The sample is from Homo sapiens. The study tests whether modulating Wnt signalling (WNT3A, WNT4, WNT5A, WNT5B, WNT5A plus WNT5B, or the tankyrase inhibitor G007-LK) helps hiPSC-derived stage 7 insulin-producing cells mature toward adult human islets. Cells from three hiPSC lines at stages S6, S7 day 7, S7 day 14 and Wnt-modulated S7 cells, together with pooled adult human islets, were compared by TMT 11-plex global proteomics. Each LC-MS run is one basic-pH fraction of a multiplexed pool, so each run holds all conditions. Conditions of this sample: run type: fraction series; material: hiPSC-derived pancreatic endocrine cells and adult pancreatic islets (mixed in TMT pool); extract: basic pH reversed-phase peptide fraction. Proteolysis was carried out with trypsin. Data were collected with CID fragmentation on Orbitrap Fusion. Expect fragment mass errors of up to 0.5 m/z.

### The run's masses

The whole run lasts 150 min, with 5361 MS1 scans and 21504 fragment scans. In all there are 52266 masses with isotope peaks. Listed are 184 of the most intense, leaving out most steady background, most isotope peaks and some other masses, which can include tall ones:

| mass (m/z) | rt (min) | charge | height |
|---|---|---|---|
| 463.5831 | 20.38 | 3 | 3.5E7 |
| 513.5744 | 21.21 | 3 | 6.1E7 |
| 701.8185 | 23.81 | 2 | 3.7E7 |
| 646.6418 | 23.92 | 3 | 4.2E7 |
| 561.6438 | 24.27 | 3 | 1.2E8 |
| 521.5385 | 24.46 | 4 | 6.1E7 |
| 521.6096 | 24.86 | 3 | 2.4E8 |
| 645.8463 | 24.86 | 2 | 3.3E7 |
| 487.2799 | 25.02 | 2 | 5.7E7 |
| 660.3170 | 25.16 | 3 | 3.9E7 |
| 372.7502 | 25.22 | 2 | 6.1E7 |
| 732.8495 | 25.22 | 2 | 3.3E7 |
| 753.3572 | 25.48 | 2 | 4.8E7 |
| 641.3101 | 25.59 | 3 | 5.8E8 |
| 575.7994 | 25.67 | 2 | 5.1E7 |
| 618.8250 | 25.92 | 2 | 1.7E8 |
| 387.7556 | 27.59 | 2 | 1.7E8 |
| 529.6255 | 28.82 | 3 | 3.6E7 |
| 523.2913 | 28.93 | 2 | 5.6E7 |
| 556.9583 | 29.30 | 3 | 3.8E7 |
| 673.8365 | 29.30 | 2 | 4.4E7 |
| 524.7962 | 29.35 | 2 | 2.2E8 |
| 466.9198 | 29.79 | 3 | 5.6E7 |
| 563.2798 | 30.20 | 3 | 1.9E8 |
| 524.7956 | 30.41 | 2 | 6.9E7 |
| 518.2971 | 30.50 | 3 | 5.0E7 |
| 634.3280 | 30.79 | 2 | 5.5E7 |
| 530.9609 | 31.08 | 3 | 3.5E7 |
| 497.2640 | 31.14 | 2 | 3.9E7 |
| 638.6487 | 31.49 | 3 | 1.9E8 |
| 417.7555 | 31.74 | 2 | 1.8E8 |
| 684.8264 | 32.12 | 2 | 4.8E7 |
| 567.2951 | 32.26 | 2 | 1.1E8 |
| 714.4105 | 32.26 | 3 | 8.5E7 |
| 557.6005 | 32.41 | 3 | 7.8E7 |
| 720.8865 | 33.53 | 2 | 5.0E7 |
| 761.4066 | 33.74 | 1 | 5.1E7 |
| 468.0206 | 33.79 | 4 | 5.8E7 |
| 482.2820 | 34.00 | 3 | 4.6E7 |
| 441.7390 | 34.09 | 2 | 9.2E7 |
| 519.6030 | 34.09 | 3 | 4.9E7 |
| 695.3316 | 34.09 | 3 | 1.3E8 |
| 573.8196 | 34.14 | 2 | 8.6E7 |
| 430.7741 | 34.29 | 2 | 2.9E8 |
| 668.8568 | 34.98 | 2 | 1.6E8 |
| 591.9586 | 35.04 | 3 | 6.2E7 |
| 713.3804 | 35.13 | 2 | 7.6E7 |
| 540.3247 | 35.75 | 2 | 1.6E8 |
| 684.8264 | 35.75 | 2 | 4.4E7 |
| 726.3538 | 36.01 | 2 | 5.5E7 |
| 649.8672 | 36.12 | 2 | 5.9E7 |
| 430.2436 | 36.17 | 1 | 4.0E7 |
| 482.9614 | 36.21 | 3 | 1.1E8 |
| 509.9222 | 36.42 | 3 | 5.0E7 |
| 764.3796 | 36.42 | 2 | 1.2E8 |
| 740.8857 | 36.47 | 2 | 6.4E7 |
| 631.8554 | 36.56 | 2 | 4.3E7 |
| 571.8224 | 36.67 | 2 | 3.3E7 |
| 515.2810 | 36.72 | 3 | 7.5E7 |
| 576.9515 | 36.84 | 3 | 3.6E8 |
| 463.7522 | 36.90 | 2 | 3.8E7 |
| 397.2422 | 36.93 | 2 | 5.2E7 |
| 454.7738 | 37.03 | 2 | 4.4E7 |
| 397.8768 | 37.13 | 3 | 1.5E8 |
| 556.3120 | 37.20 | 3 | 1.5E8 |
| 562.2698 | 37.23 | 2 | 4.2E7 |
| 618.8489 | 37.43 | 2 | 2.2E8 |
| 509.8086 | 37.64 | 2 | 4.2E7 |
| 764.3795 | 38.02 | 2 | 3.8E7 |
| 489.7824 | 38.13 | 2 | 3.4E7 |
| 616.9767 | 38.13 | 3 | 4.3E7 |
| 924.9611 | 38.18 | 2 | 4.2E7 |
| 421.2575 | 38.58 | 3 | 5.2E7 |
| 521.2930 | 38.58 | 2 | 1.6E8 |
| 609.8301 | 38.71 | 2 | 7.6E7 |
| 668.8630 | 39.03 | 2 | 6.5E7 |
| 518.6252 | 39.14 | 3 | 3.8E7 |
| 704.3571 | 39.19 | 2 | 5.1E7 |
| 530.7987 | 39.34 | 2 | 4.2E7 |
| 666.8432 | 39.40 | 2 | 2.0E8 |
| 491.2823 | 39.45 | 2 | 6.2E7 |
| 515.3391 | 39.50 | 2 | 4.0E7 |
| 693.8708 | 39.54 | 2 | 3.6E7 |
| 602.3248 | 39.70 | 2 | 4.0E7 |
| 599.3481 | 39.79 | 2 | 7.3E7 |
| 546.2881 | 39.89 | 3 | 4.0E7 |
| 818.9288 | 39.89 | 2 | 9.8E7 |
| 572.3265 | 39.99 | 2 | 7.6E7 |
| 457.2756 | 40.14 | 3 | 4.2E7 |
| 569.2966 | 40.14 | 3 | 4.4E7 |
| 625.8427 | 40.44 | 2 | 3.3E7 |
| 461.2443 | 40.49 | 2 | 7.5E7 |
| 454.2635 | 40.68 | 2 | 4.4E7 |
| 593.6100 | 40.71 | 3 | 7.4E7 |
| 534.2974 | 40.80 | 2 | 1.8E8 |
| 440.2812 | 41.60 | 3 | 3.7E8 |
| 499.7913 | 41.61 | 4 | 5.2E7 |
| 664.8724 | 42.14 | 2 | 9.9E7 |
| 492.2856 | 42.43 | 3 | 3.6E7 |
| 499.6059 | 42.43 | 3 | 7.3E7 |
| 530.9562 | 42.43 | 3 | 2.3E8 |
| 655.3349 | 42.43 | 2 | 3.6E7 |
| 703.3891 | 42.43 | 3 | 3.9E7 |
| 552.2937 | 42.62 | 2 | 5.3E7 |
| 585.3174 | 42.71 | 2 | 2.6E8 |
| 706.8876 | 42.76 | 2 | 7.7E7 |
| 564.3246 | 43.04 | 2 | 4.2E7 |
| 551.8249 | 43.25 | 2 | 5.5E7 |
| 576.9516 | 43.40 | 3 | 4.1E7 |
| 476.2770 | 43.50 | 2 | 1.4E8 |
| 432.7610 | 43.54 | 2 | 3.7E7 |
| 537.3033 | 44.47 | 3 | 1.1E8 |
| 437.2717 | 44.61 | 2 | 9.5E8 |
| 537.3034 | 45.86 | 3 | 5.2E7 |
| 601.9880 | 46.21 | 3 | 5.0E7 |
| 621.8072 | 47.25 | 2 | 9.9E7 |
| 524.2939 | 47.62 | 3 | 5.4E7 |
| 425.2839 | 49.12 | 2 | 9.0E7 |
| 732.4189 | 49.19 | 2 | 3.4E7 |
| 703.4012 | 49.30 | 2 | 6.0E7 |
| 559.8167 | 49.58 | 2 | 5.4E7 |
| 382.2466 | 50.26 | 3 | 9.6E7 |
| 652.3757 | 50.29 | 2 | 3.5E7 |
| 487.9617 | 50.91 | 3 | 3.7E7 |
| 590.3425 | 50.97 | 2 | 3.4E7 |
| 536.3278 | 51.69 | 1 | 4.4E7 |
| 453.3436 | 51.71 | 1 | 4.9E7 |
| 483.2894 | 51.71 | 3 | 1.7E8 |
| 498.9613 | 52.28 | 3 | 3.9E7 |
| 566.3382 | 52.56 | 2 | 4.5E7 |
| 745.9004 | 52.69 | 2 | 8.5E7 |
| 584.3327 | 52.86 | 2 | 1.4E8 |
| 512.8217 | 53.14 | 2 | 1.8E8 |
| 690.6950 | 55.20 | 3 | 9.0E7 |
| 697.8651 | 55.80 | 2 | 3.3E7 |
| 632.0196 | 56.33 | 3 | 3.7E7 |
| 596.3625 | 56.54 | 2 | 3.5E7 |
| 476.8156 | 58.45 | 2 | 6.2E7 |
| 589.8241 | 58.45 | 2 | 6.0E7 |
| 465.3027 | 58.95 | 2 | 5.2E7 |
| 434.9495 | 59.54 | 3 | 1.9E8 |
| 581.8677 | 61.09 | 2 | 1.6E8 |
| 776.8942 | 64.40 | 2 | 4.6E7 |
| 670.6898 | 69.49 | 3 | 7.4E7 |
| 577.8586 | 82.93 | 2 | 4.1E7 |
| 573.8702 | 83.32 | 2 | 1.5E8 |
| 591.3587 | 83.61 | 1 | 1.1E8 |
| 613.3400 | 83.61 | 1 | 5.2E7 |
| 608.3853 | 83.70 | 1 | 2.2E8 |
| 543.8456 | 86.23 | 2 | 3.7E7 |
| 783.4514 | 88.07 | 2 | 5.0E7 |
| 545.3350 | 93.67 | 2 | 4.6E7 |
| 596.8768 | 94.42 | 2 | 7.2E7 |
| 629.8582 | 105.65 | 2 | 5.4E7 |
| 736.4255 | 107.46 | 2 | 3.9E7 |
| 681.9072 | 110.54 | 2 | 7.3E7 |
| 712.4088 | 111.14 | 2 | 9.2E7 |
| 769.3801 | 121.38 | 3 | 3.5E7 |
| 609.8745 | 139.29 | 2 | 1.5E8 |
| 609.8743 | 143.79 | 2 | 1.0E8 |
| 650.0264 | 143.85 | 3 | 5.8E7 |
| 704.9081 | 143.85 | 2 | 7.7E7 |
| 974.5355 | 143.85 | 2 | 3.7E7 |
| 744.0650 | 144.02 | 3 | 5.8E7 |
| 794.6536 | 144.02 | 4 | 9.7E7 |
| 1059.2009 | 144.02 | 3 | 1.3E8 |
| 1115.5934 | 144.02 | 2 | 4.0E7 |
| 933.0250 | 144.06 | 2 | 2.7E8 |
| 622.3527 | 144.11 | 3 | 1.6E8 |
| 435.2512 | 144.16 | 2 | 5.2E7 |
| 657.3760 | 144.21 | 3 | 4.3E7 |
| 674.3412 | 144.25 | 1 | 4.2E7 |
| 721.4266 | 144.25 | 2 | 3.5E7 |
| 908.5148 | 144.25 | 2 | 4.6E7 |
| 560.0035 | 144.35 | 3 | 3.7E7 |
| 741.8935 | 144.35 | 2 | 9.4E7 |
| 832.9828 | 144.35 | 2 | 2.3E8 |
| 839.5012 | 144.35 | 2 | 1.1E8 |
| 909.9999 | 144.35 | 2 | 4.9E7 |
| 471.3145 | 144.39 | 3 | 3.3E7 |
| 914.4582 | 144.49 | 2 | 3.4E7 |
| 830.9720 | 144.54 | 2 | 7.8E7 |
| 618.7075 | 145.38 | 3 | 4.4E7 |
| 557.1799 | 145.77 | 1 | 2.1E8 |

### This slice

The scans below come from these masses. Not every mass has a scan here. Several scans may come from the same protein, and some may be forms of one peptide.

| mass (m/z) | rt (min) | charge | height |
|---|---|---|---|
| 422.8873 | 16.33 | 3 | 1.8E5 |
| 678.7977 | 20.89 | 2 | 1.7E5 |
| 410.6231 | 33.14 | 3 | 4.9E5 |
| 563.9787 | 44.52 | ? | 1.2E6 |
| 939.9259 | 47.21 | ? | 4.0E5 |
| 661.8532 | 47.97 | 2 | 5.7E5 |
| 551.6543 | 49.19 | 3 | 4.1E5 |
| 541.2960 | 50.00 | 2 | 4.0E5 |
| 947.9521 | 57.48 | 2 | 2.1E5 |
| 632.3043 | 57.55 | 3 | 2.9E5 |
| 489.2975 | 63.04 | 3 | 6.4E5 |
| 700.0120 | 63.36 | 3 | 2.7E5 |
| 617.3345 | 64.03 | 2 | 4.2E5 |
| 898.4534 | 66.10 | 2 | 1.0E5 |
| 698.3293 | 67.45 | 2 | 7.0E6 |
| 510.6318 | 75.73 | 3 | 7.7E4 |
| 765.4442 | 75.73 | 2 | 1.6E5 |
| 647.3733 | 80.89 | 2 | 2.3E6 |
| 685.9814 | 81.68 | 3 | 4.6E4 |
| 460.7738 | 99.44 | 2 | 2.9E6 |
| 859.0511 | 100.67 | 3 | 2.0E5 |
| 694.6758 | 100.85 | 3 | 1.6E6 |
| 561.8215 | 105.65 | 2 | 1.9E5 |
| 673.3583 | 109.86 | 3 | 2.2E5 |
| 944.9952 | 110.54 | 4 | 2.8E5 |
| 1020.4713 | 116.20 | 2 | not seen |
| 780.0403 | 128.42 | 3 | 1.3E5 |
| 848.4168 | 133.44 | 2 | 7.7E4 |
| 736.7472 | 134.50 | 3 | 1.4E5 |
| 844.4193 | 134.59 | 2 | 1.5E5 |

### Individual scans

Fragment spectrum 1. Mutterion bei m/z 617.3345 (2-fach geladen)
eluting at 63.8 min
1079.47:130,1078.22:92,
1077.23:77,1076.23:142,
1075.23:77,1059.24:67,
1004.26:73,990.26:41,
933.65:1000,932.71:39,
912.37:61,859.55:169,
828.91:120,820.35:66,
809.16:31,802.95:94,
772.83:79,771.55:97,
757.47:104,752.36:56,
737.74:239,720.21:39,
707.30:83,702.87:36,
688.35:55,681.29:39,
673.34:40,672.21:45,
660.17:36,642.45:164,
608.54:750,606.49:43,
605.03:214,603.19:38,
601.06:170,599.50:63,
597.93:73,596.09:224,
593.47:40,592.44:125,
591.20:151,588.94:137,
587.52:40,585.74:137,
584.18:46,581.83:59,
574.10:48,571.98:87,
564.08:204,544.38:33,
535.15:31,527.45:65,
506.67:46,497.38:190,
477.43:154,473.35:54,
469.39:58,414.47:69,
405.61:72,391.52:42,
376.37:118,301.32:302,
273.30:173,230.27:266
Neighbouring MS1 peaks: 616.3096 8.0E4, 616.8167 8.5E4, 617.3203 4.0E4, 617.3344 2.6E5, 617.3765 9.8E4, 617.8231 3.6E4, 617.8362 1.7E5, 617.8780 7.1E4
Peaks accounted for: 273.30 -> a1+, 301.32 -> b1+, 469.39 -> a3+, 497.38 -> b3+, 608.54 -> p-H2O++, 933.65 -> y8+
Matches:
#1 [TMT6plex]-APVPSAC[Carbamidomethyl]FR (confidence 0.98)
Source protein: Vacuolar protein sorting-associated protein 54 (VPS54, Q9P1Q0)

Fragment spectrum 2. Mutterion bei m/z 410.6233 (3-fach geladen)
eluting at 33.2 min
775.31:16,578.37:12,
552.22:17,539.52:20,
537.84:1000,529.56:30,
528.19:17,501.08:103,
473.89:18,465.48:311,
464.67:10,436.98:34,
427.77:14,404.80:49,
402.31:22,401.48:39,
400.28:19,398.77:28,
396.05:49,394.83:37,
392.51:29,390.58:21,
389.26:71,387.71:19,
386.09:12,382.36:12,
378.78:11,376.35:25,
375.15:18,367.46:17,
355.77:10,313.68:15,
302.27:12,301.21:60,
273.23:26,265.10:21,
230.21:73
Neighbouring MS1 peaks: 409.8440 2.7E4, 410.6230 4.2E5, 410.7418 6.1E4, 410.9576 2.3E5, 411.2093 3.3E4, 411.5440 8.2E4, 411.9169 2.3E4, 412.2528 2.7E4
Peaks accounted for: none made
Matches: no peptide assigned

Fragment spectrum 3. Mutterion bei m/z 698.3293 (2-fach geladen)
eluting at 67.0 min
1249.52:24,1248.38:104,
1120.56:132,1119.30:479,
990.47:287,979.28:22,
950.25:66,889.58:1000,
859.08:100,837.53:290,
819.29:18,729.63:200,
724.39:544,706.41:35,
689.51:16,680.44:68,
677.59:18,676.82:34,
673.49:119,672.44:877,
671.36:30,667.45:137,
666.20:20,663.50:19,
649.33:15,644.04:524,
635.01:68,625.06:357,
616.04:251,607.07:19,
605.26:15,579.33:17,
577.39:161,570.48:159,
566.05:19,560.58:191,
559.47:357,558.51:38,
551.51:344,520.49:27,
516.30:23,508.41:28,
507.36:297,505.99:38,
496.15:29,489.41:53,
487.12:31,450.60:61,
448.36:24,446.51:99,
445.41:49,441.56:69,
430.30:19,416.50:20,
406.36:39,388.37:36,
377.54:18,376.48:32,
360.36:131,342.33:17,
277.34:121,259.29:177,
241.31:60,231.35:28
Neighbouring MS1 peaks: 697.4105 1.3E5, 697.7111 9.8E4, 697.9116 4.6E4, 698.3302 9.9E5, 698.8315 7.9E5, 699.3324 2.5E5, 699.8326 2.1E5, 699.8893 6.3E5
Peaks accounted for: 259.29 -> y2-H2O+, 277.34 -> y2+, 388.37 -> y3-H2O+, 406.36 -> y3+, 446.51 -> b2+, 489.41 -> y4-H2O+, 507.36 -> y4+, 508.41 -> y4+ iso1, 559.47 -> b3+, 667.45 -> y5+, 672.44 -> b4+, 673.49 -> b4+ iso1, 706.41 -> y6-H2O+, 724.39 -> y6+, 729.63 -> b5+, 837.53 -> y7+, 889.58 -> b6+, 990.47 -> b7+
Matches:
#1 [TMT6plex]-SELLGC[Carbamidomethyl]TEEE (confidence 0.99)
Source protein: EGF-like repeat and discoidin I-like domain-containing protein 3 (EDIL3, O43854)

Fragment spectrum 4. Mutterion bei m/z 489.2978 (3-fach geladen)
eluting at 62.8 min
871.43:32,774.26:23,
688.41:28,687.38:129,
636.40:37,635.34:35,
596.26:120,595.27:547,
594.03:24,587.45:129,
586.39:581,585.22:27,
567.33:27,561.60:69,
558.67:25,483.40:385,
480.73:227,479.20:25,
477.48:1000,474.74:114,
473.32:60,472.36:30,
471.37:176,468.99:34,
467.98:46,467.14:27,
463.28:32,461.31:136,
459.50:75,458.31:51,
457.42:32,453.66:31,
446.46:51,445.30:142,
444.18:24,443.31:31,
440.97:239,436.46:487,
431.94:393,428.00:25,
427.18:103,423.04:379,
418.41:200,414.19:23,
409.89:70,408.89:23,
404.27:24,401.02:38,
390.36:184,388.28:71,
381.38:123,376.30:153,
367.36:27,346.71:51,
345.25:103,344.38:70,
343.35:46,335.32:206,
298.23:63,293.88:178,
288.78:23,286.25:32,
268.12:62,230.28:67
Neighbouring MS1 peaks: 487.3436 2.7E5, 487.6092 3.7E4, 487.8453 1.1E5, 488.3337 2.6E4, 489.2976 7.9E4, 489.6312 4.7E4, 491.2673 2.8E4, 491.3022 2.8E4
Peaks accounted for: 293.88 -> y3++, 335.32 -> y4-H2O++, 344.38 -> y4++, 345.25 -> b1+, 346.71 -> b4++, 376.30 -> y1+, 381.38 -> b5-H2O++, 390.36 -> b5++, 431.94 -> b6-H2O++, 436.46 -> y6++, 440.97 -> b6++, 458.31 -> b2+, 471.37 -> y2-H2O+, 483.40 -> p-H2O+++, 567.33 -> a3+, 586.39 -> y3+, 587.45 -> y3+ iso1, 595.27 -> b3+, 596.26 -> b3+ iso1, 687.38 -> y4+, 688.41 -> y4+ iso1, 871.43 -> y6+
Matches:
#1 [TMT6plex]-DLHPSTPLK[TMT6plex] (confidence 0.99)
Source protein: Protein O-mannosyl-transferase TMTC3 (TMTC3, Q6ZXV5)

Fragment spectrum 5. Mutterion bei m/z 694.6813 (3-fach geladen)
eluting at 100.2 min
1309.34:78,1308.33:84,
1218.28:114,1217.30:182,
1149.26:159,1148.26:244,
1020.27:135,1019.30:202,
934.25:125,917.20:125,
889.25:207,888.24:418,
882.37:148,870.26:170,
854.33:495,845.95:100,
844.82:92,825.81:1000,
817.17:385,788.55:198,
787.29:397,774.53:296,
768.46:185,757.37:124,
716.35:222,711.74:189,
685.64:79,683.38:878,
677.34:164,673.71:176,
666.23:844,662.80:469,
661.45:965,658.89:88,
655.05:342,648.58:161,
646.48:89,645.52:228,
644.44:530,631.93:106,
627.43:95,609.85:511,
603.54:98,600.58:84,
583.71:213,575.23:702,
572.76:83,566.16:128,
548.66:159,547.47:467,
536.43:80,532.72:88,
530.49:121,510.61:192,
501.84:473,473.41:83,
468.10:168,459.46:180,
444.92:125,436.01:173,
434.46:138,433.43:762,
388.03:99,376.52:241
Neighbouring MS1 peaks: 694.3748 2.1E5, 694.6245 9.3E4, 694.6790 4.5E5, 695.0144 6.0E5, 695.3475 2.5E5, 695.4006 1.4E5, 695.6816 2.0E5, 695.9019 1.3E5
Peaks accounted for: 376.52 -> y1+, 388.03 -> y5++, 433.43 -> y2+, 434.46 -> y2+ iso1, 510.61 -> b7++, 532.72 -> y7++, 547.47 -> y3+, 548.66 -> y3+ iso1, 575.23 -> a3+ or b8++, 648.58 -> y9++, 655.05 -> b9++, 661.45 -> y4+, 711.74 -> b10++, 716.35 -> b4+, 757.37 -> y5-NH3+, 768.46 -> b11++, 774.53 -> y5+, 787.29 -> b5+, 825.81 -> b12++, 854.33 -> b13++, 888.24 -> b6+, 889.25 -> b6+ iso1
Matches:
#1 [TMT6plex]-EDEIATMEC[Carbamidomethyl]INNGK[TMT6plex] (confidence 0.99)
Source protein: 4-trimethylaminobutyraldehyde dehydrogenase (ALDH9A1, P49189)

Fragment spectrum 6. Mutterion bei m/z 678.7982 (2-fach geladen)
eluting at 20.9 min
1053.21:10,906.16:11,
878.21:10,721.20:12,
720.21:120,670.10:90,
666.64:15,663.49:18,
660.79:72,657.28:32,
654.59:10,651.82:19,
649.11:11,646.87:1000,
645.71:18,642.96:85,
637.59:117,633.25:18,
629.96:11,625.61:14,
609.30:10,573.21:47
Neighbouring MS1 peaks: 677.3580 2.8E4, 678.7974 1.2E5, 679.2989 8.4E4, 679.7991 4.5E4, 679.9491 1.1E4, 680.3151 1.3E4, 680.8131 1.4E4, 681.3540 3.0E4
Peaks accounted for: 720.21 -> b4+, 721.20 -> b4+ iso1
Matches:
#1 [TMT6plex]-C[Carbamidomethyl]QSDWM[Oxidation]ER (confidence 0.90)
Source protein: Transmembrane protein 87B (TMEM87B, Q96K49)

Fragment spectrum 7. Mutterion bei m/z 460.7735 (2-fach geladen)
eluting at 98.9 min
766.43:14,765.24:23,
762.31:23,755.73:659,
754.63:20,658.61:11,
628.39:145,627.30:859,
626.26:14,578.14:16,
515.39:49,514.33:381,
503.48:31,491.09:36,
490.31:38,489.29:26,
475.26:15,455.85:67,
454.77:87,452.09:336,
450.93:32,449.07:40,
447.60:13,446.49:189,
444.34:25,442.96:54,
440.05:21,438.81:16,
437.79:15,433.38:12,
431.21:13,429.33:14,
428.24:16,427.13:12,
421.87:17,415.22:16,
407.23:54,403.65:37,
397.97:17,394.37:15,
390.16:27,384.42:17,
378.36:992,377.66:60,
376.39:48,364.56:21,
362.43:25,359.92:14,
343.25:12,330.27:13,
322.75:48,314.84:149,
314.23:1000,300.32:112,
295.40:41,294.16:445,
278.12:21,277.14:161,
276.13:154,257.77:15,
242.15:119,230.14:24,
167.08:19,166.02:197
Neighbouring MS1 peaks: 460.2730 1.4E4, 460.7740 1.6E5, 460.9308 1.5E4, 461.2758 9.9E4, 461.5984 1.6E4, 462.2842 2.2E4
Peaks accounted for: none made
Matches: unidentified

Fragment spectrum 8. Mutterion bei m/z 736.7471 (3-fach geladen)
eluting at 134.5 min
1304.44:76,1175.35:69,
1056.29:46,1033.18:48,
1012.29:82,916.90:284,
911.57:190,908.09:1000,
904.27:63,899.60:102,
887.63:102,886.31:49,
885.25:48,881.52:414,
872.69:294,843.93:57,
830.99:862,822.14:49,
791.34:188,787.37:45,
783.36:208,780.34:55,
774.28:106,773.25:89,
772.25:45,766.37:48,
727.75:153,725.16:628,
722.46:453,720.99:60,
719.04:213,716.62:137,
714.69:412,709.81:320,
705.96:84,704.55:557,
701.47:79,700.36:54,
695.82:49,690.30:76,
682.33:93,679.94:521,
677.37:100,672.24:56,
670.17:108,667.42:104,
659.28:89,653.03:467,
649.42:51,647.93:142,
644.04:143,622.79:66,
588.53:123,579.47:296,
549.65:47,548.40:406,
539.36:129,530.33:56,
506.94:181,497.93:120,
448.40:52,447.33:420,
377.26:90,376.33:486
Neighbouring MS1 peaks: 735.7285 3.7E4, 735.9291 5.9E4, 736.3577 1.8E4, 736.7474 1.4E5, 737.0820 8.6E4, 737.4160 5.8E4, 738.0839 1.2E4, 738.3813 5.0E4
Peaks accounted for: 376.33 -> y1+, 377.26 -> y1+ iso1, 447.33 -> y2+, 448.40 -> y2+ iso1, 497.93 -> b7-H2O++, 506.94 -> b7++, 530.33 -> y3-H2O+, 539.36 -> b3-H2O+, 548.40 -> y3+, 579.47 -> b8-H2O++, 588.53 -> b8++, 644.04 -> b9-H2O++, 649.42 -> y9++, 653.03 -> b9++, 677.37 -> y4+, 700.36 -> b10-H2O++, 704.55 -> y10-H2O++, 709.81 -> b10++, 791.34 -> y5+, 822.14 -> b12-H2O++, 830.99 -> b12++, 872.69 -> b13-H2O++, 881.52 -> b13++, 908.09 -> b14-H2O++, 911.57 -> b6+, 916.90 -> b14++
Matches:
#1 [TMT6plex]-AQQLIQTYELNETAK[TMT6plex] (confidence 0.99)
Source protein: 1-phosphatidylinositol 4,5-bisphosphate phosphodiesterase delta-3 (PLCD3, Q8N3E9)

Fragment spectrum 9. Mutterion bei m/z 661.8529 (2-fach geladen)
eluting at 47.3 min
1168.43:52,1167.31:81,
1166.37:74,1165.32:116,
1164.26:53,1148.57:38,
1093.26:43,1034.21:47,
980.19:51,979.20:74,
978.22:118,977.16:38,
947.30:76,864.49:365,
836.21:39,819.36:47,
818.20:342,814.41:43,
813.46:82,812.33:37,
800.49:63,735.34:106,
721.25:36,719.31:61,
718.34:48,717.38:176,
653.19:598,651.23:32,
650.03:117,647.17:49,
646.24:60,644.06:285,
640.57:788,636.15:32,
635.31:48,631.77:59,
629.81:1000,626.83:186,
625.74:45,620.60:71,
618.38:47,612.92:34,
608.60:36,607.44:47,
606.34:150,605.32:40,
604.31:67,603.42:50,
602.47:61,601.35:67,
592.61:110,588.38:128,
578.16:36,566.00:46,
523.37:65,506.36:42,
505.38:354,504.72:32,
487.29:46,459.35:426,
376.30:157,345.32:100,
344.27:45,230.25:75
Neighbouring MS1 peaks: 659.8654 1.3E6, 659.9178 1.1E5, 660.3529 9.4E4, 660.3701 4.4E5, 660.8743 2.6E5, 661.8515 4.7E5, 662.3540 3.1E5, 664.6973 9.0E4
Peaks accounted for: 344.27 -> b1+, 376.30 -> y1+, 459.35 -> b2+, 487.29 -> y2-H2O+, 505.38 -> y2+, 506.36 -> y2+ iso1, 588.38 -> b3-H2O+, 606.34 -> b3+, 607.44 -> b3+ iso1, 653.19 -> p-H2O++, 717.38 -> y4+, 718.34 -> y4+ iso1, 800.49 -> b5-H2O+, 864.49 -> y5+
Matches:
#1 [TMT6plex]-NDFPDEK[TMT6plex] (confidence 0.99)
Source protein: Glycerophosphodiester phosphodiesterase 1 (GDE1, Q9NZC3)

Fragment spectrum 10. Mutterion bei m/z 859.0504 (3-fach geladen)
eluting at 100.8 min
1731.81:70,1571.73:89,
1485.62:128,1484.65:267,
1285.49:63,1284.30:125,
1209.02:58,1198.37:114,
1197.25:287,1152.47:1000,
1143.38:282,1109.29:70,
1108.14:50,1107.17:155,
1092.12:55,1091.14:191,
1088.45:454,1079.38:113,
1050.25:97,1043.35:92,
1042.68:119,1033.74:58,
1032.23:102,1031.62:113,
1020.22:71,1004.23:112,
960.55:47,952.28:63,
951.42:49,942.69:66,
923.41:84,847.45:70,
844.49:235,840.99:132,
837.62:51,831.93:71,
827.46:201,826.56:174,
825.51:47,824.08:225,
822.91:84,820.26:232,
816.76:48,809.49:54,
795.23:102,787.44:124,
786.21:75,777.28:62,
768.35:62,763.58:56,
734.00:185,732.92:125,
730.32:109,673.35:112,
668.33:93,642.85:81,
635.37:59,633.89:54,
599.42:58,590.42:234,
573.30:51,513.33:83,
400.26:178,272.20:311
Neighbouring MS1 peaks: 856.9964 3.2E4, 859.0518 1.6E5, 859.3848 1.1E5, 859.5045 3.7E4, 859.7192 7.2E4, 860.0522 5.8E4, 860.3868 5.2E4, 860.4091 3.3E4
Peaks accounted for: 272.20 -> y2+, 400.26 -> y3+, 513.33 -> y4+, 599.42 -> b9++, 635.37 -> b4+, 642.85 -> b10++, 673.35 -> y5+, 730.32 -> y6+, 734.00 -> b12-H2O++, 763.58 -> y14++, 786.21 -> b13++, 787.44 -> y7+, 795.23 -> b5+, 827.46 -> y8-NH3+, 844.49 -> y8+, 923.41 -> b16++, 952.28 -> b17++, 1004.23 -> y9+, 1032.23 -> b18++, 1079.38 -> b19-H2O++, 1088.45 -> b19++, 1152.47 -> b20++, 1484.65 -> b12+, 1485.62 -> b12+ iso1, 1571.73 -> b13+, 1731.81 -> b14+
Matches:
#1 [TMT6plex]-TGSC[Carbamidomethyl]C[Carbamidomethyl]GPTFSSLSC[Carbamidomethyl]GGGC[Carbamidomethyl]LQPR (confidence 0.99)

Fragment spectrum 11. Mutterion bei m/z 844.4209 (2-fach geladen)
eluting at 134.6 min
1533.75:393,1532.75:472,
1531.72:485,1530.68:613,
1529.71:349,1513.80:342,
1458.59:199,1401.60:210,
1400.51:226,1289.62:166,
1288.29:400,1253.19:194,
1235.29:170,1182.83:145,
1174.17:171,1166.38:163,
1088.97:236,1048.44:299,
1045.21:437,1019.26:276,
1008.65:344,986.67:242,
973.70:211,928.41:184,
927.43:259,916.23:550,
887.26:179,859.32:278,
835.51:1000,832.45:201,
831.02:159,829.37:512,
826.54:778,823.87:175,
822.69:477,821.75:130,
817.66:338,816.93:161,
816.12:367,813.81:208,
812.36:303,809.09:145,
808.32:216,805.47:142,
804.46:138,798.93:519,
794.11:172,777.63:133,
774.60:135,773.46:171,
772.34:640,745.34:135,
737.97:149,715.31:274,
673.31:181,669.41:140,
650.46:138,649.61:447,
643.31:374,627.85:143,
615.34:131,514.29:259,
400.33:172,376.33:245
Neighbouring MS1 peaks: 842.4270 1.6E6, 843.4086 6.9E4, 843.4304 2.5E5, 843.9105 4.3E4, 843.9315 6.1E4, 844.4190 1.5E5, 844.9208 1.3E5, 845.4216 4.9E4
Peaks accounted for: 400.33 -> b2+, 514.29 -> b3+, 615.34 -> a4+, 643.31 -> b4+, 669.41 -> y5+, 772.34 -> b5+, 773.46 -> b5+ iso1, 829.37 -> y6+, 835.51 -> p-H2O++, 859.32 -> b6+, 916.23 -> y7+, 1019.26 -> b7+, 1045.21 -> y8+, 1166.38 -> b8+, 1174.17 -> y9+, 1288.29 -> y10+, 1400.51 -> b10+, 1513.80 -> b11+
Matches:
#1 [TMT6plex]-GINEESC[Carbamidomethyl]FSFLR (confidence 0.99)
Source protein: Chromatin-remodeling ATPase INO80 (INO80, Q9ULG1)

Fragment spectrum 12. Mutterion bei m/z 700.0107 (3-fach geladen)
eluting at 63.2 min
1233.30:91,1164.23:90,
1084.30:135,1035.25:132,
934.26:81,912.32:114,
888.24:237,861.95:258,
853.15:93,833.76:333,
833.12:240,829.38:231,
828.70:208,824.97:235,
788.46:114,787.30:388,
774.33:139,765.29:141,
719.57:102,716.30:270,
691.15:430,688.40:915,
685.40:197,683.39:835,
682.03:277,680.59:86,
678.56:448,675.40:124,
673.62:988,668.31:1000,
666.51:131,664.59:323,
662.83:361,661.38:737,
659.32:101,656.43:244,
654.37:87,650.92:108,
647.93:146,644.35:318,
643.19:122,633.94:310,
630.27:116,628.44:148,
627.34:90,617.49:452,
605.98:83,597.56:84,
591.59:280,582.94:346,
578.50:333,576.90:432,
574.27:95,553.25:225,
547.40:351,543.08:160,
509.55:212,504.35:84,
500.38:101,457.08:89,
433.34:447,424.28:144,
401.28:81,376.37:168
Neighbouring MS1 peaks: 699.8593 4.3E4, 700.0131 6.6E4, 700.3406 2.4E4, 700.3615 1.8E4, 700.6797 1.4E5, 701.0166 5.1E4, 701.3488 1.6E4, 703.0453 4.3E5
Compared with scan 5, this peptide measures about 15.99 Da heavier. The peaks in common include scan 5's b4+, b5+, y1+, y2+, y3+, y4+ and y5+. Moved by the same mass, divided by the ion's charge: scan 5's b9++ to 662.83, b10++ to 719.57, b12++ to 833.76, y9++ to 656.43.
Peaks accounted for: 376.37 -> y1+, 433.34 -> y2+, 547.40 -> y3+, 582.94 -> b8++, 605.98 -> y8++, 656.43 -> y9++, 661.38 -> y4+, 662.83 -> b9++, 716.30 -> b4+, 719.57 -> b10++, 774.33 -> y5+, 787.30 -> b5+, 788.46 -> b5+ iso1, 833.76 -> b12++
Matches:
#1 [TMT6plex]-EDEIATM[Oxidation]EC[Carbamidomethyl]INNGK[TMT6plex] (confidence 0.99)
Source protein: 4-trimethylaminobutyraldehyde dehydrogenase (ALDH9A1, P49189)

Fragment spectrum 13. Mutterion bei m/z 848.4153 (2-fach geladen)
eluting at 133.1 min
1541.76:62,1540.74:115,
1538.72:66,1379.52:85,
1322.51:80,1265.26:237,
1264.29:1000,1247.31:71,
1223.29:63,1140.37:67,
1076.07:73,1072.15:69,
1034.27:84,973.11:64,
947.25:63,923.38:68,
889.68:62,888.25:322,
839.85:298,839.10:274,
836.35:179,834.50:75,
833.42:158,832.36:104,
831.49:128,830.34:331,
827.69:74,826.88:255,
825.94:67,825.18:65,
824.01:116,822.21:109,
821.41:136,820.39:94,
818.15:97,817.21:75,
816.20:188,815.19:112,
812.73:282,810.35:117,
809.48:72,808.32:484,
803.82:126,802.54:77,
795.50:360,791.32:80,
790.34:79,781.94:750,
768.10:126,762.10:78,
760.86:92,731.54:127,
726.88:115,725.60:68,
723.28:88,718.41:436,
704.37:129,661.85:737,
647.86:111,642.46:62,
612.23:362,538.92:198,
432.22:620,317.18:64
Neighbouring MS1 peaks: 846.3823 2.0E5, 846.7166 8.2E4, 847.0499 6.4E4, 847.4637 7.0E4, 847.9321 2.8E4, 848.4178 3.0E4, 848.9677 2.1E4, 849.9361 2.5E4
Peaks accounted for: 317.18 -> b1+, 432.22 -> b2+, 642.46 -> b4+, 790.34 -> y7-H2O+, 791.32 -> y7-NH3+, 808.32 -> y7+, 809.48 -> y7+ iso1, 839.10 -> p-H2O++, 888.25 -> b6+, 923.38 -> y8+, 1264.29 -> y11+, 1265.26 -> y11+ iso1, 1379.52 -> y12+
Matches:
#1 [TMT6plex]-SDPLMDTLSSMNR (confidence 0.90)
Source protein: Putative E3 ubiquitin-protein ligase UBR7 (UBR7, Q8N806)

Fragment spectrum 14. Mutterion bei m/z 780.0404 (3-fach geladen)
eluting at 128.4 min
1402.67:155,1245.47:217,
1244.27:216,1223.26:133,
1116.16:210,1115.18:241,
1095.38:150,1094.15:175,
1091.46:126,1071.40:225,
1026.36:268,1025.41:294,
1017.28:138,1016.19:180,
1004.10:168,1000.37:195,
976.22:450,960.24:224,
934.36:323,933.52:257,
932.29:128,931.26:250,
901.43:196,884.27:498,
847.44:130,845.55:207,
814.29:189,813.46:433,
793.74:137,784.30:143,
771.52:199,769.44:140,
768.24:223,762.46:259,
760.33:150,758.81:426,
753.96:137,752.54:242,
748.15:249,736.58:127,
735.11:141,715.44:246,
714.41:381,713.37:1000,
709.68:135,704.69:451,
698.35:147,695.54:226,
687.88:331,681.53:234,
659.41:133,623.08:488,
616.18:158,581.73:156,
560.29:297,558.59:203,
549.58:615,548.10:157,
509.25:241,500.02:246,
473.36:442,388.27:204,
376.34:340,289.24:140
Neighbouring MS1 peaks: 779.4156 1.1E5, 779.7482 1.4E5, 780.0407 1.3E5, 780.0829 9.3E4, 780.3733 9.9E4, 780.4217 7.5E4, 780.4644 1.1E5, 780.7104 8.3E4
Peaks accounted for: 289.24 -> y2+, 388.27 -> y3+, 548.10 -> y9++, 616.18 -> y5+, 623.08 -> b9++, 698.35 -> b4+, 704.69 -> b10++, 713.37 -> y6+, 714.41 -> y6+ iso1, 784.30 -> y7+, 813.46 -> b12++, 931.26 -> y8+, 932.29 -> y8+ iso1, 976.22 -> b15++, 1016.19 -> b7+, 1017.28 -> b7+ iso1, 1025.41 -> b16++, 1223.26 -> y10+, 1244.27 -> b9+
Matches:
#1 [TMT6plex]-AYSFC[Carbamidomethyl]GTVEYM[Oxidation]APEVVNR (confidence 0.99)
Source protein: Ribosomal protein S6 kinase alpha-1 (RPS6KA1, Q15418) (or a close relative)

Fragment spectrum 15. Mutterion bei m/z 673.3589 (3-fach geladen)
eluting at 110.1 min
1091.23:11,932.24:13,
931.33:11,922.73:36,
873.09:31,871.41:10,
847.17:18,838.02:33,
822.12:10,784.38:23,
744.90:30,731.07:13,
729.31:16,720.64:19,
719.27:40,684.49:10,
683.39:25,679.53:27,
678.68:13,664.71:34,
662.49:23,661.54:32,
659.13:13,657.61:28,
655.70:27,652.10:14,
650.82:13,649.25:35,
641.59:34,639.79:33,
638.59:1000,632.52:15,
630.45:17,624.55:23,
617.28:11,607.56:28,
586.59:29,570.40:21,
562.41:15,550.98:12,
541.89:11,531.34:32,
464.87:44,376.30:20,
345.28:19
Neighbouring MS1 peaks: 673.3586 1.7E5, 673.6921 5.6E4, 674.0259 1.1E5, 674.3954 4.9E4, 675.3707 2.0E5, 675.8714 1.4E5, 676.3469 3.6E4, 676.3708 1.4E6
Peaks accounted for: 531.34 -> y5+, 570.40 -> b4+, 586.59 -> b11++, 641.59 -> b12-H2O++, 683.39 -> b5+, 684.49 -> b5+ iso1, 719.27 -> y7+, 784.38 -> b6+, 873.09 -> b17++, 922.73 -> b18++
Matches:
#1 [TMT6plex]-AIGVLTSGGDAQGMN[Deamidated]AAVR (confidence 0.80)
Source protein: ATP-dependent 6-phosphofructokinase, platelet type (PFKP, Q01813) (or a close relative), if the peptide is right

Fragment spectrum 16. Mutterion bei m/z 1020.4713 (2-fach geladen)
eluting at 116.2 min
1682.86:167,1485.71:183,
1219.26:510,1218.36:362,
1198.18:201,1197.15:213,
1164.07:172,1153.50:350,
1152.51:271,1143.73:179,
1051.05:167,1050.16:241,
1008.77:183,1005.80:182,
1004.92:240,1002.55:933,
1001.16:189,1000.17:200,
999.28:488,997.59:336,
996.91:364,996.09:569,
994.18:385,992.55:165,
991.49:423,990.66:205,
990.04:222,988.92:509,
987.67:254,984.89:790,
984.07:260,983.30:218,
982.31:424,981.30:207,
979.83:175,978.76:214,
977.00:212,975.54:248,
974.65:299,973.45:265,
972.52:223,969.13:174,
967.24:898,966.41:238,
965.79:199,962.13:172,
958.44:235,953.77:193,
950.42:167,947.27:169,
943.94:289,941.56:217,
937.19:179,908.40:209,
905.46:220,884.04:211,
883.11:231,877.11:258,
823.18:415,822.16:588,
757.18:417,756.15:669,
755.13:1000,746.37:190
Peaks accounted for: 746.37 -> b4+, 822.16 -> y6+, 877.11 -> b5+, 937.19 -> y7+, 1050.16 -> y8+, 1051.05 -> y8+ iso1, 1218.36 -> b8+
Matches:
#1 [TMT6plex]-ELC[Carbamidomethyl]NMILDC[Carbamidomethyl]C[Carbamidomethyl]AQQR (confidence 0.90)
Source protein: Pre-mRNA-splicing factor CWC22 homolog (CWC22, Q9HCG8)

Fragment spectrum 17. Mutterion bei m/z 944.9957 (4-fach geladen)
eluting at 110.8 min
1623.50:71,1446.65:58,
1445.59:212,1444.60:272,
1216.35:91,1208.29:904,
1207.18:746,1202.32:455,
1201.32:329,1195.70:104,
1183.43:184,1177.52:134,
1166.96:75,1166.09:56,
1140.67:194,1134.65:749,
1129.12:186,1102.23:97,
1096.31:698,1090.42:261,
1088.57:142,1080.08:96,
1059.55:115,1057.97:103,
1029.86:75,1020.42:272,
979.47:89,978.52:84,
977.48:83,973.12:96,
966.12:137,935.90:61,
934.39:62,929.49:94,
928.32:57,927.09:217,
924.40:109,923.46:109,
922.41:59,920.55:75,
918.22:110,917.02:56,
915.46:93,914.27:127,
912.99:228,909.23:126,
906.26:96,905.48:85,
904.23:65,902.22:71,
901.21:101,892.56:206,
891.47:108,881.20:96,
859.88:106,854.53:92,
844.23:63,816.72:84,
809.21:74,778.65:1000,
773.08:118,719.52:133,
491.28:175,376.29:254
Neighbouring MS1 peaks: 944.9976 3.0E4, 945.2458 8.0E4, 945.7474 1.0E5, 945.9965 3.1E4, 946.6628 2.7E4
Peaks accounted for: 376.29 -> y1+, 491.28 -> y2+, 719.52 -> y4+, 778.65 -> y14+++, 844.23 -> b5+, 854.53 -> y16+++, 892.56 -> y17+++ or b11-H2O++, 924.40 -> y12++, 935.90 -> y18+++, 966.12 -> b12++, 977.48 -> b19+++, 1020.42 -> b20+++, 1029.86 -> b13++, 1057.97 -> b21+++, 1059.55 -> y21+++, 1096.31 -> b22+++, 1134.65 -> b23+++, 1140.67 -> y23+++, 1166.09 -> b16++, 1444.60 -> b10+, 1445.59 -> b10+ iso1
Matches:
#1 [TMT6plex]-QNENEEENLDK[TMT6plex]EQTGNLK[TMT6plex]QELDDK[TMT6plex] (confidence 0.99)
Source protein: ATP-dependent RNA helicase DDX24 (DDX24, Q9GZR7)

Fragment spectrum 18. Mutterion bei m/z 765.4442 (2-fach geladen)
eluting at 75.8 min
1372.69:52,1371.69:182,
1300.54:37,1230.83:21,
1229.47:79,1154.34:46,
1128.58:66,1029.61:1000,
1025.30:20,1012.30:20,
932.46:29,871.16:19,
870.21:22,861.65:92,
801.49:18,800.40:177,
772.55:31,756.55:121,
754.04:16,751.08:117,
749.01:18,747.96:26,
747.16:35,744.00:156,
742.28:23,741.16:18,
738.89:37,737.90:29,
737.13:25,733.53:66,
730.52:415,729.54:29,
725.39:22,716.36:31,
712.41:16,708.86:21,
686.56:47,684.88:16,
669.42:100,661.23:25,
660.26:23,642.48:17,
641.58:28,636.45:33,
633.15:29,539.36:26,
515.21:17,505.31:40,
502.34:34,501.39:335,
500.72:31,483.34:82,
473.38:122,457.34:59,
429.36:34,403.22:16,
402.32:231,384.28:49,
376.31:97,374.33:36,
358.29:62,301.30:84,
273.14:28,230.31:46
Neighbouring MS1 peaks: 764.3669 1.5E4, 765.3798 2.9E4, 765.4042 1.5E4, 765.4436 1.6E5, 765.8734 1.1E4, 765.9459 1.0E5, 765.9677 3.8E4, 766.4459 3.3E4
Peaks accounted for: 273.14 -> a1+, 301.30 -> b1+, 358.29 -> y1-H2O+, 374.33 -> a2+, 376.31 -> y1+, 384.28 -> b2-H2O+, 402.32 -> b2+, 403.22 -> b2+ iso1, 473.38 -> a3+, 483.34 -> b3-H2O+, 501.39 -> b3+, 502.34 -> b3+ iso1, 505.31 -> y2+, 669.42 -> b5+, 730.52 -> y4+, 756.55 -> p-H2O++, 772.55 -> a6+, 800.40 -> b6+, 801.49 -> b6+ iso1, 861.65 -> y5+, 932.46 -> y6+, 1029.61 -> y7+, 1128.58 -> y8+
Matches:
#1 [TMT6plex]-ATVPAMPQEK[TMT6plex] (confidence 0.99)
Source protein: Ribosome-binding protein 1 (RRBP1, Q9P2E9)

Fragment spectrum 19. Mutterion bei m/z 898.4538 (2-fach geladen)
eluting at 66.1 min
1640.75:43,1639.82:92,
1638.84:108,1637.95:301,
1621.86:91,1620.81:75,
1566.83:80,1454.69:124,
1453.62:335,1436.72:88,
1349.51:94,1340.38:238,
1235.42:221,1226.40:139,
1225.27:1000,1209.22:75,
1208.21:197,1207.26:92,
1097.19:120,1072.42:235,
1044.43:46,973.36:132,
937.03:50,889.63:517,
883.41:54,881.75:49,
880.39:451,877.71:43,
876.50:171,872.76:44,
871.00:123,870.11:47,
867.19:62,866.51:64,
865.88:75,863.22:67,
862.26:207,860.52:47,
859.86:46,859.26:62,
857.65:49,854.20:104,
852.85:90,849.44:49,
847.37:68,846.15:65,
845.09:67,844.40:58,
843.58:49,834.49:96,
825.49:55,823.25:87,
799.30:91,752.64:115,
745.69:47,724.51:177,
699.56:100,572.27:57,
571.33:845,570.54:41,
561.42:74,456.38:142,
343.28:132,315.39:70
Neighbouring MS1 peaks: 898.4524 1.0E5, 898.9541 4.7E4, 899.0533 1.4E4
Peaks accounted for: 343.28 -> b1+, 456.38 -> b2+, 561.42 -> y5+, 571.33 -> b3+, 572.27 -> b3+ iso1, 699.56 -> b4+, 724.51 -> y6+, 823.25 -> y7+, 859.26 -> b5+, 889.63 -> p-H2O++, 973.36 -> b6+, 1044.43 -> a7+, 1072.42 -> b7+, 1097.19 -> y9+, 1225.27 -> y10+, 1226.40 -> y10+ iso1, 1235.42 -> b8+, 1340.38 -> y11+, 1349.51 -> b9+, 1436.72 -> b10+, 1453.62 -> y12+, 1454.69 -> y12+ iso1, 1621.86 -> b12+
Matches:
#1 [TMT6plex]-ILDQC[Carbamidomethyl]NVYNSGQR (confidence 0.99)
Source protein: Heterogeneous nuclear ribonucleoprotein U-like protein 2 (HNRNPUL2, Q1KMD3)

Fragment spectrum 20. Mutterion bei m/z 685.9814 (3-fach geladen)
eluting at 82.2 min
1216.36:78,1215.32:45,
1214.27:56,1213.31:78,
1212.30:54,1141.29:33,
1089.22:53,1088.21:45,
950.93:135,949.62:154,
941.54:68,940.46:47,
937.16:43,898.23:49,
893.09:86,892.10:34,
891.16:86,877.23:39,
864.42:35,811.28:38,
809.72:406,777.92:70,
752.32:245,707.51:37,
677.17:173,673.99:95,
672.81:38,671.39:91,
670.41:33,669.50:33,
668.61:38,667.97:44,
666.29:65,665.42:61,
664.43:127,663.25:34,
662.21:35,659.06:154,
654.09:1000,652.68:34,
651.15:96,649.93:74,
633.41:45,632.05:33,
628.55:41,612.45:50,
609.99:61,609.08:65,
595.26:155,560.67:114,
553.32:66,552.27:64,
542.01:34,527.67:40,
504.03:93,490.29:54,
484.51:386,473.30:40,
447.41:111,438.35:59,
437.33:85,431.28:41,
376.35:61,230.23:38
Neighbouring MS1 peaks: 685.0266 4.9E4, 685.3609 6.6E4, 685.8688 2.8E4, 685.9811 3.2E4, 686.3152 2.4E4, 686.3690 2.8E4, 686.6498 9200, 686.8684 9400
Peaks accounted for: 431.28 -> y3+, 447.41 -> b5++, 504.03 -> b6++, 560.67 -> b7++, 662.21 -> y5+, 777.92 -> b10++, 941.54 -> b13++
Matches:
#1 [TMT6plex]-ELC[Carbamidomethyl]NM[Oxidation]ILDC[Carbamidomethyl]C[Carbamidomethyl]AQQR (confidence 0.90)
Source protein: Pre-mRNA-splicing factor CWC22 homolog (CWC22, Q9HCG8)

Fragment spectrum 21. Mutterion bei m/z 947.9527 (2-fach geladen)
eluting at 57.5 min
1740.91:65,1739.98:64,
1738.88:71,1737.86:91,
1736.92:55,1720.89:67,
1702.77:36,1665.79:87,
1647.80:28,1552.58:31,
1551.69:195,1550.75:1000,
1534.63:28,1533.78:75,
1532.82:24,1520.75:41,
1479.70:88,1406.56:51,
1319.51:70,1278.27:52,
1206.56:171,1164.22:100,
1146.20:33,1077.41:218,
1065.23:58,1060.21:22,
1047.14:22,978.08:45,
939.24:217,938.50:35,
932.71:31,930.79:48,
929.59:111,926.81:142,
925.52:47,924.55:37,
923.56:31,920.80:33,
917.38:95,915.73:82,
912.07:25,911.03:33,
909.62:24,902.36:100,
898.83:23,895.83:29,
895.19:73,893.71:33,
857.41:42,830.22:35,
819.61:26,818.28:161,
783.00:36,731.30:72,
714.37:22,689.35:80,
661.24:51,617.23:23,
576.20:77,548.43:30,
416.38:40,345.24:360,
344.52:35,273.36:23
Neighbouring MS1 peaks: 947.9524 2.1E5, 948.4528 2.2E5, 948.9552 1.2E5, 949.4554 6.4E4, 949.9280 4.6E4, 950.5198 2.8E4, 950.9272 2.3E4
Peaks accounted for: 345.24 -> b1+, 576.20 -> b3+, 617.23 -> y5+, 661.24 -> a4+, 689.35 -> b4+, 714.37 -> y6-NH3+, 731.30 -> y6+, 818.28 -> b5+, 917.38 -> y8+, 1065.23 -> b7+, 1077.41 -> y9+, 1164.22 -> b8+, 1206.56 -> y10+, 1319.51 -> y11+, 1406.56 -> b10+, 1479.70 -> y12+, 1520.75 -> b11+, 1550.75 -> y13+, 1551.69 -> y13+ iso1, 1702.77 -> b13-H2O+, 1720.89 -> b13+
Matches:
#1 [TMT6plex]-N[Deamidated]AC[Carbamidomethyl]IEC[Carbamidomethyl]SVNQNSIR (confidence 0.98)
Source protein: Ataxin-10 (ATXN10, Q9UBB4)

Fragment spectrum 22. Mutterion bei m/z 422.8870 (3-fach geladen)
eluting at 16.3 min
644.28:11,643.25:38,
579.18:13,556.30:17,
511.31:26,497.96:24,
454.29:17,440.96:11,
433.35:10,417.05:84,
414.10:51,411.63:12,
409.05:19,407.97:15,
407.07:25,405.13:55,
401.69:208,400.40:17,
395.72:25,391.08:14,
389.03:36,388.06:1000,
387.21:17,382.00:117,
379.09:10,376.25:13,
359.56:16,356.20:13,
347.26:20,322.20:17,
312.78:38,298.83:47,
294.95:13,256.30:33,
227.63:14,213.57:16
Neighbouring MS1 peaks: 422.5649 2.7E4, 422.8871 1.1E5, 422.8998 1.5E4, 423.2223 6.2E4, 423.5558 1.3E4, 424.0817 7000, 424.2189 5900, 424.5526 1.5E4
Peaks accounted for: 256.30 -> b3++, 312.78 -> b4++, 347.26 -> b5-H2O++, 407.07 -> y7++, 417.05 -> p-H2O+++, 511.31 -> b3+, 643.25 -> y5+, 644.28 -> y5+ iso1
Matches:
#1 [TMT6plex]-SHGLSM[Oxidation]AYR (confidence 0.90)
Source protein: Integrator complex subunit 6 (INTS6, Q9UL03)

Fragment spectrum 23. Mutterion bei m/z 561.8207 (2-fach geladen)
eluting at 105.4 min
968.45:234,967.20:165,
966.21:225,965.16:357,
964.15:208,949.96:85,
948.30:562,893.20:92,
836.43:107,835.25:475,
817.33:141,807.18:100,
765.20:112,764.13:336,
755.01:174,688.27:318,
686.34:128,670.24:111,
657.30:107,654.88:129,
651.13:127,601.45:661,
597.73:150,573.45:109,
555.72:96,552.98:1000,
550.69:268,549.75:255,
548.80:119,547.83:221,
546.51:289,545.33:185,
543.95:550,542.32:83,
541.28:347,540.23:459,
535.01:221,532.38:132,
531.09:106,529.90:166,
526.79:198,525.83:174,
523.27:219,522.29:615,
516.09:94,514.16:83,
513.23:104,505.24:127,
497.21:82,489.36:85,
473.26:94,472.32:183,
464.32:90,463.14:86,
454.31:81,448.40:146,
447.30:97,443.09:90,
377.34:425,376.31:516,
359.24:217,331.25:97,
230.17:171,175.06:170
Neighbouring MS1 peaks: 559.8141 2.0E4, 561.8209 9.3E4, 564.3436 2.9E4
Peaks accounted for: 175.06 -> y1+, 331.25 -> a1+, 359.24 -> b1+, 454.31 -> b2-H2O+, 472.32 -> b2+, 522.29 -> y4+, 523.27 -> y4+ iso1, 552.98 -> p-H2O++, 601.45 -> b3+, 651.13 -> y5+, 670.24 -> b4-H2O+, 688.27 -> b4+, 764.13 -> y6+, 765.20 -> y6+ iso1, 817.33 -> b5-H2O+, 835.25 -> b5+, 836.43 -> b5+ iso1, 948.30 -> b6+
Matches:
#1 [TMT6plex]-ELESFLR (confidence 0.85)

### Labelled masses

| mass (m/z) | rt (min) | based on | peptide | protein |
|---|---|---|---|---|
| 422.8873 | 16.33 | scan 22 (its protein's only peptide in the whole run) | [TMT6plex]-SHGLSM[Oxidation]AYR | INTS6 (rests on one peptide) |
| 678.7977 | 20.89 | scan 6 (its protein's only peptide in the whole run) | [TMT6plex]-C[Carbamidomethyl]QSDWM[Oxidation]ER | TMEM87B (rests on one peptide) |
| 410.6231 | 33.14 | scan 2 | unknown | - |
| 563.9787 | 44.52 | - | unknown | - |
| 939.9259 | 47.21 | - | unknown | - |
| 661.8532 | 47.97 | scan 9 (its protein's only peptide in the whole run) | [TMT6plex]-NDFPDEK[TMT6plex] | GDE1 (rests on one peptide) |
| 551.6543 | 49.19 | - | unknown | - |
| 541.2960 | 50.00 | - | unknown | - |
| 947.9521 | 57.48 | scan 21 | [TMT6plex]-N[Deamidated]AC[Carbamidomethyl]IEC[Carbamidomethyl]SVNQNSIR | ATXN10 |
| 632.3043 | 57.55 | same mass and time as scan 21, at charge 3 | [TMT6plex]-N[Deamidated]AC[Carbamidomethyl]IEC[Carbamidomethyl]SVNQNSIR | ATXN10 |
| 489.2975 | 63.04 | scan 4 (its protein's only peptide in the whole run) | [TMT6plex]-DLHPSTPLK[TMT6plex] | TMTC3 (rests on one peptide) |
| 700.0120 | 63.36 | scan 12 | [TMT6plex]-EDEIATM[Oxidation]EC[Carbamidomethyl]INNGK[TMT6plex] | ALDH9A1 |
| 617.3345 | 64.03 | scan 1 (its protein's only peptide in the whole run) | [TMT6plex]-APVPSAC[Carbamidomethyl]FR | VPS54 (rests on one peptide) |
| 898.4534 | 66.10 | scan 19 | [TMT6plex]-ILDQC[Carbamidomethyl]NVYNSGQR | HNRNPUL2 |
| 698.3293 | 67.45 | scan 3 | [TMT6plex]-SELLGC[Carbamidomethyl]TEEE | EDIL3 |
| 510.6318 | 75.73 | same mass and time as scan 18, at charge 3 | [TMT6plex]-ATVPAMPQEK[TMT6plex] | RRBP1 |
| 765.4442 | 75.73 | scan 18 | [TMT6plex]-ATVPAMPQEK[TMT6plex] | RRBP1 |
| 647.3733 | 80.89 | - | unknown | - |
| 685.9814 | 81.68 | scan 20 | [TMT6plex]-ELC[Carbamidomethyl]NM[Oxidation]ILDC[Carbamidomethyl]C[Carbamidomethyl]AQQR | CWC22 |
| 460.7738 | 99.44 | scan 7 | unknown | - |
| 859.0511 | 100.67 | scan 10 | [TMT6plex]-TGSC[Carbamidomethyl]C[Carbamidomethyl]GPTFSSLSC[Carbamidomethyl]GGGC[Carbamidomethyl]LQPR | - |
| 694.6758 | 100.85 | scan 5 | [TMT6plex]-EDEIATMEC[Carbamidomethyl]INNGK[TMT6plex] | ALDH9A1 |
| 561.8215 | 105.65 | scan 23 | [TMT6plex]-ELESFLR | - |
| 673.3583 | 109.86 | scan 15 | [TMT6plex]-AIGVLTSGGDAQGMN[Deamidated]AAVR (uncertain) | PFKP (or a close relative), if the peptide is right |
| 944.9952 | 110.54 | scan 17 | [TMT6plex]-QNENEEENLDK[TMT6plex]EQTGNLK[TMT6plex]QELDDK[TMT6plex] | DDX24 |
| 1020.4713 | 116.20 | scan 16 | [TMT6plex]-ELC[Carbamidomethyl]NMILDC[Carbamidomethyl]C[Carbamidomethyl]AQQR | CWC22 |
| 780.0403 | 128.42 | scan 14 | [TMT6plex]-AYSFC[Carbamidomethyl]GTVEYM[Oxidation]APEVVNR | RPS6KA1 (or a close relative) |
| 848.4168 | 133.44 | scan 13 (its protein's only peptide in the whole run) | [TMT6plex]-SDPLMDTLSSMNR | UBR7 (rests on one peptide) |
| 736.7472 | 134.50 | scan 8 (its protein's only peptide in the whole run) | [TMT6plex]-AQQLIQTYELNETAK[TMT6plex] | PLCD3 (rests on one peptide) |
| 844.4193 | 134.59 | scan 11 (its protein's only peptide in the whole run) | [TMT6plex]-GINEESC[Carbamidomethyl]FSFLR | INO80 (rests on one peptide) |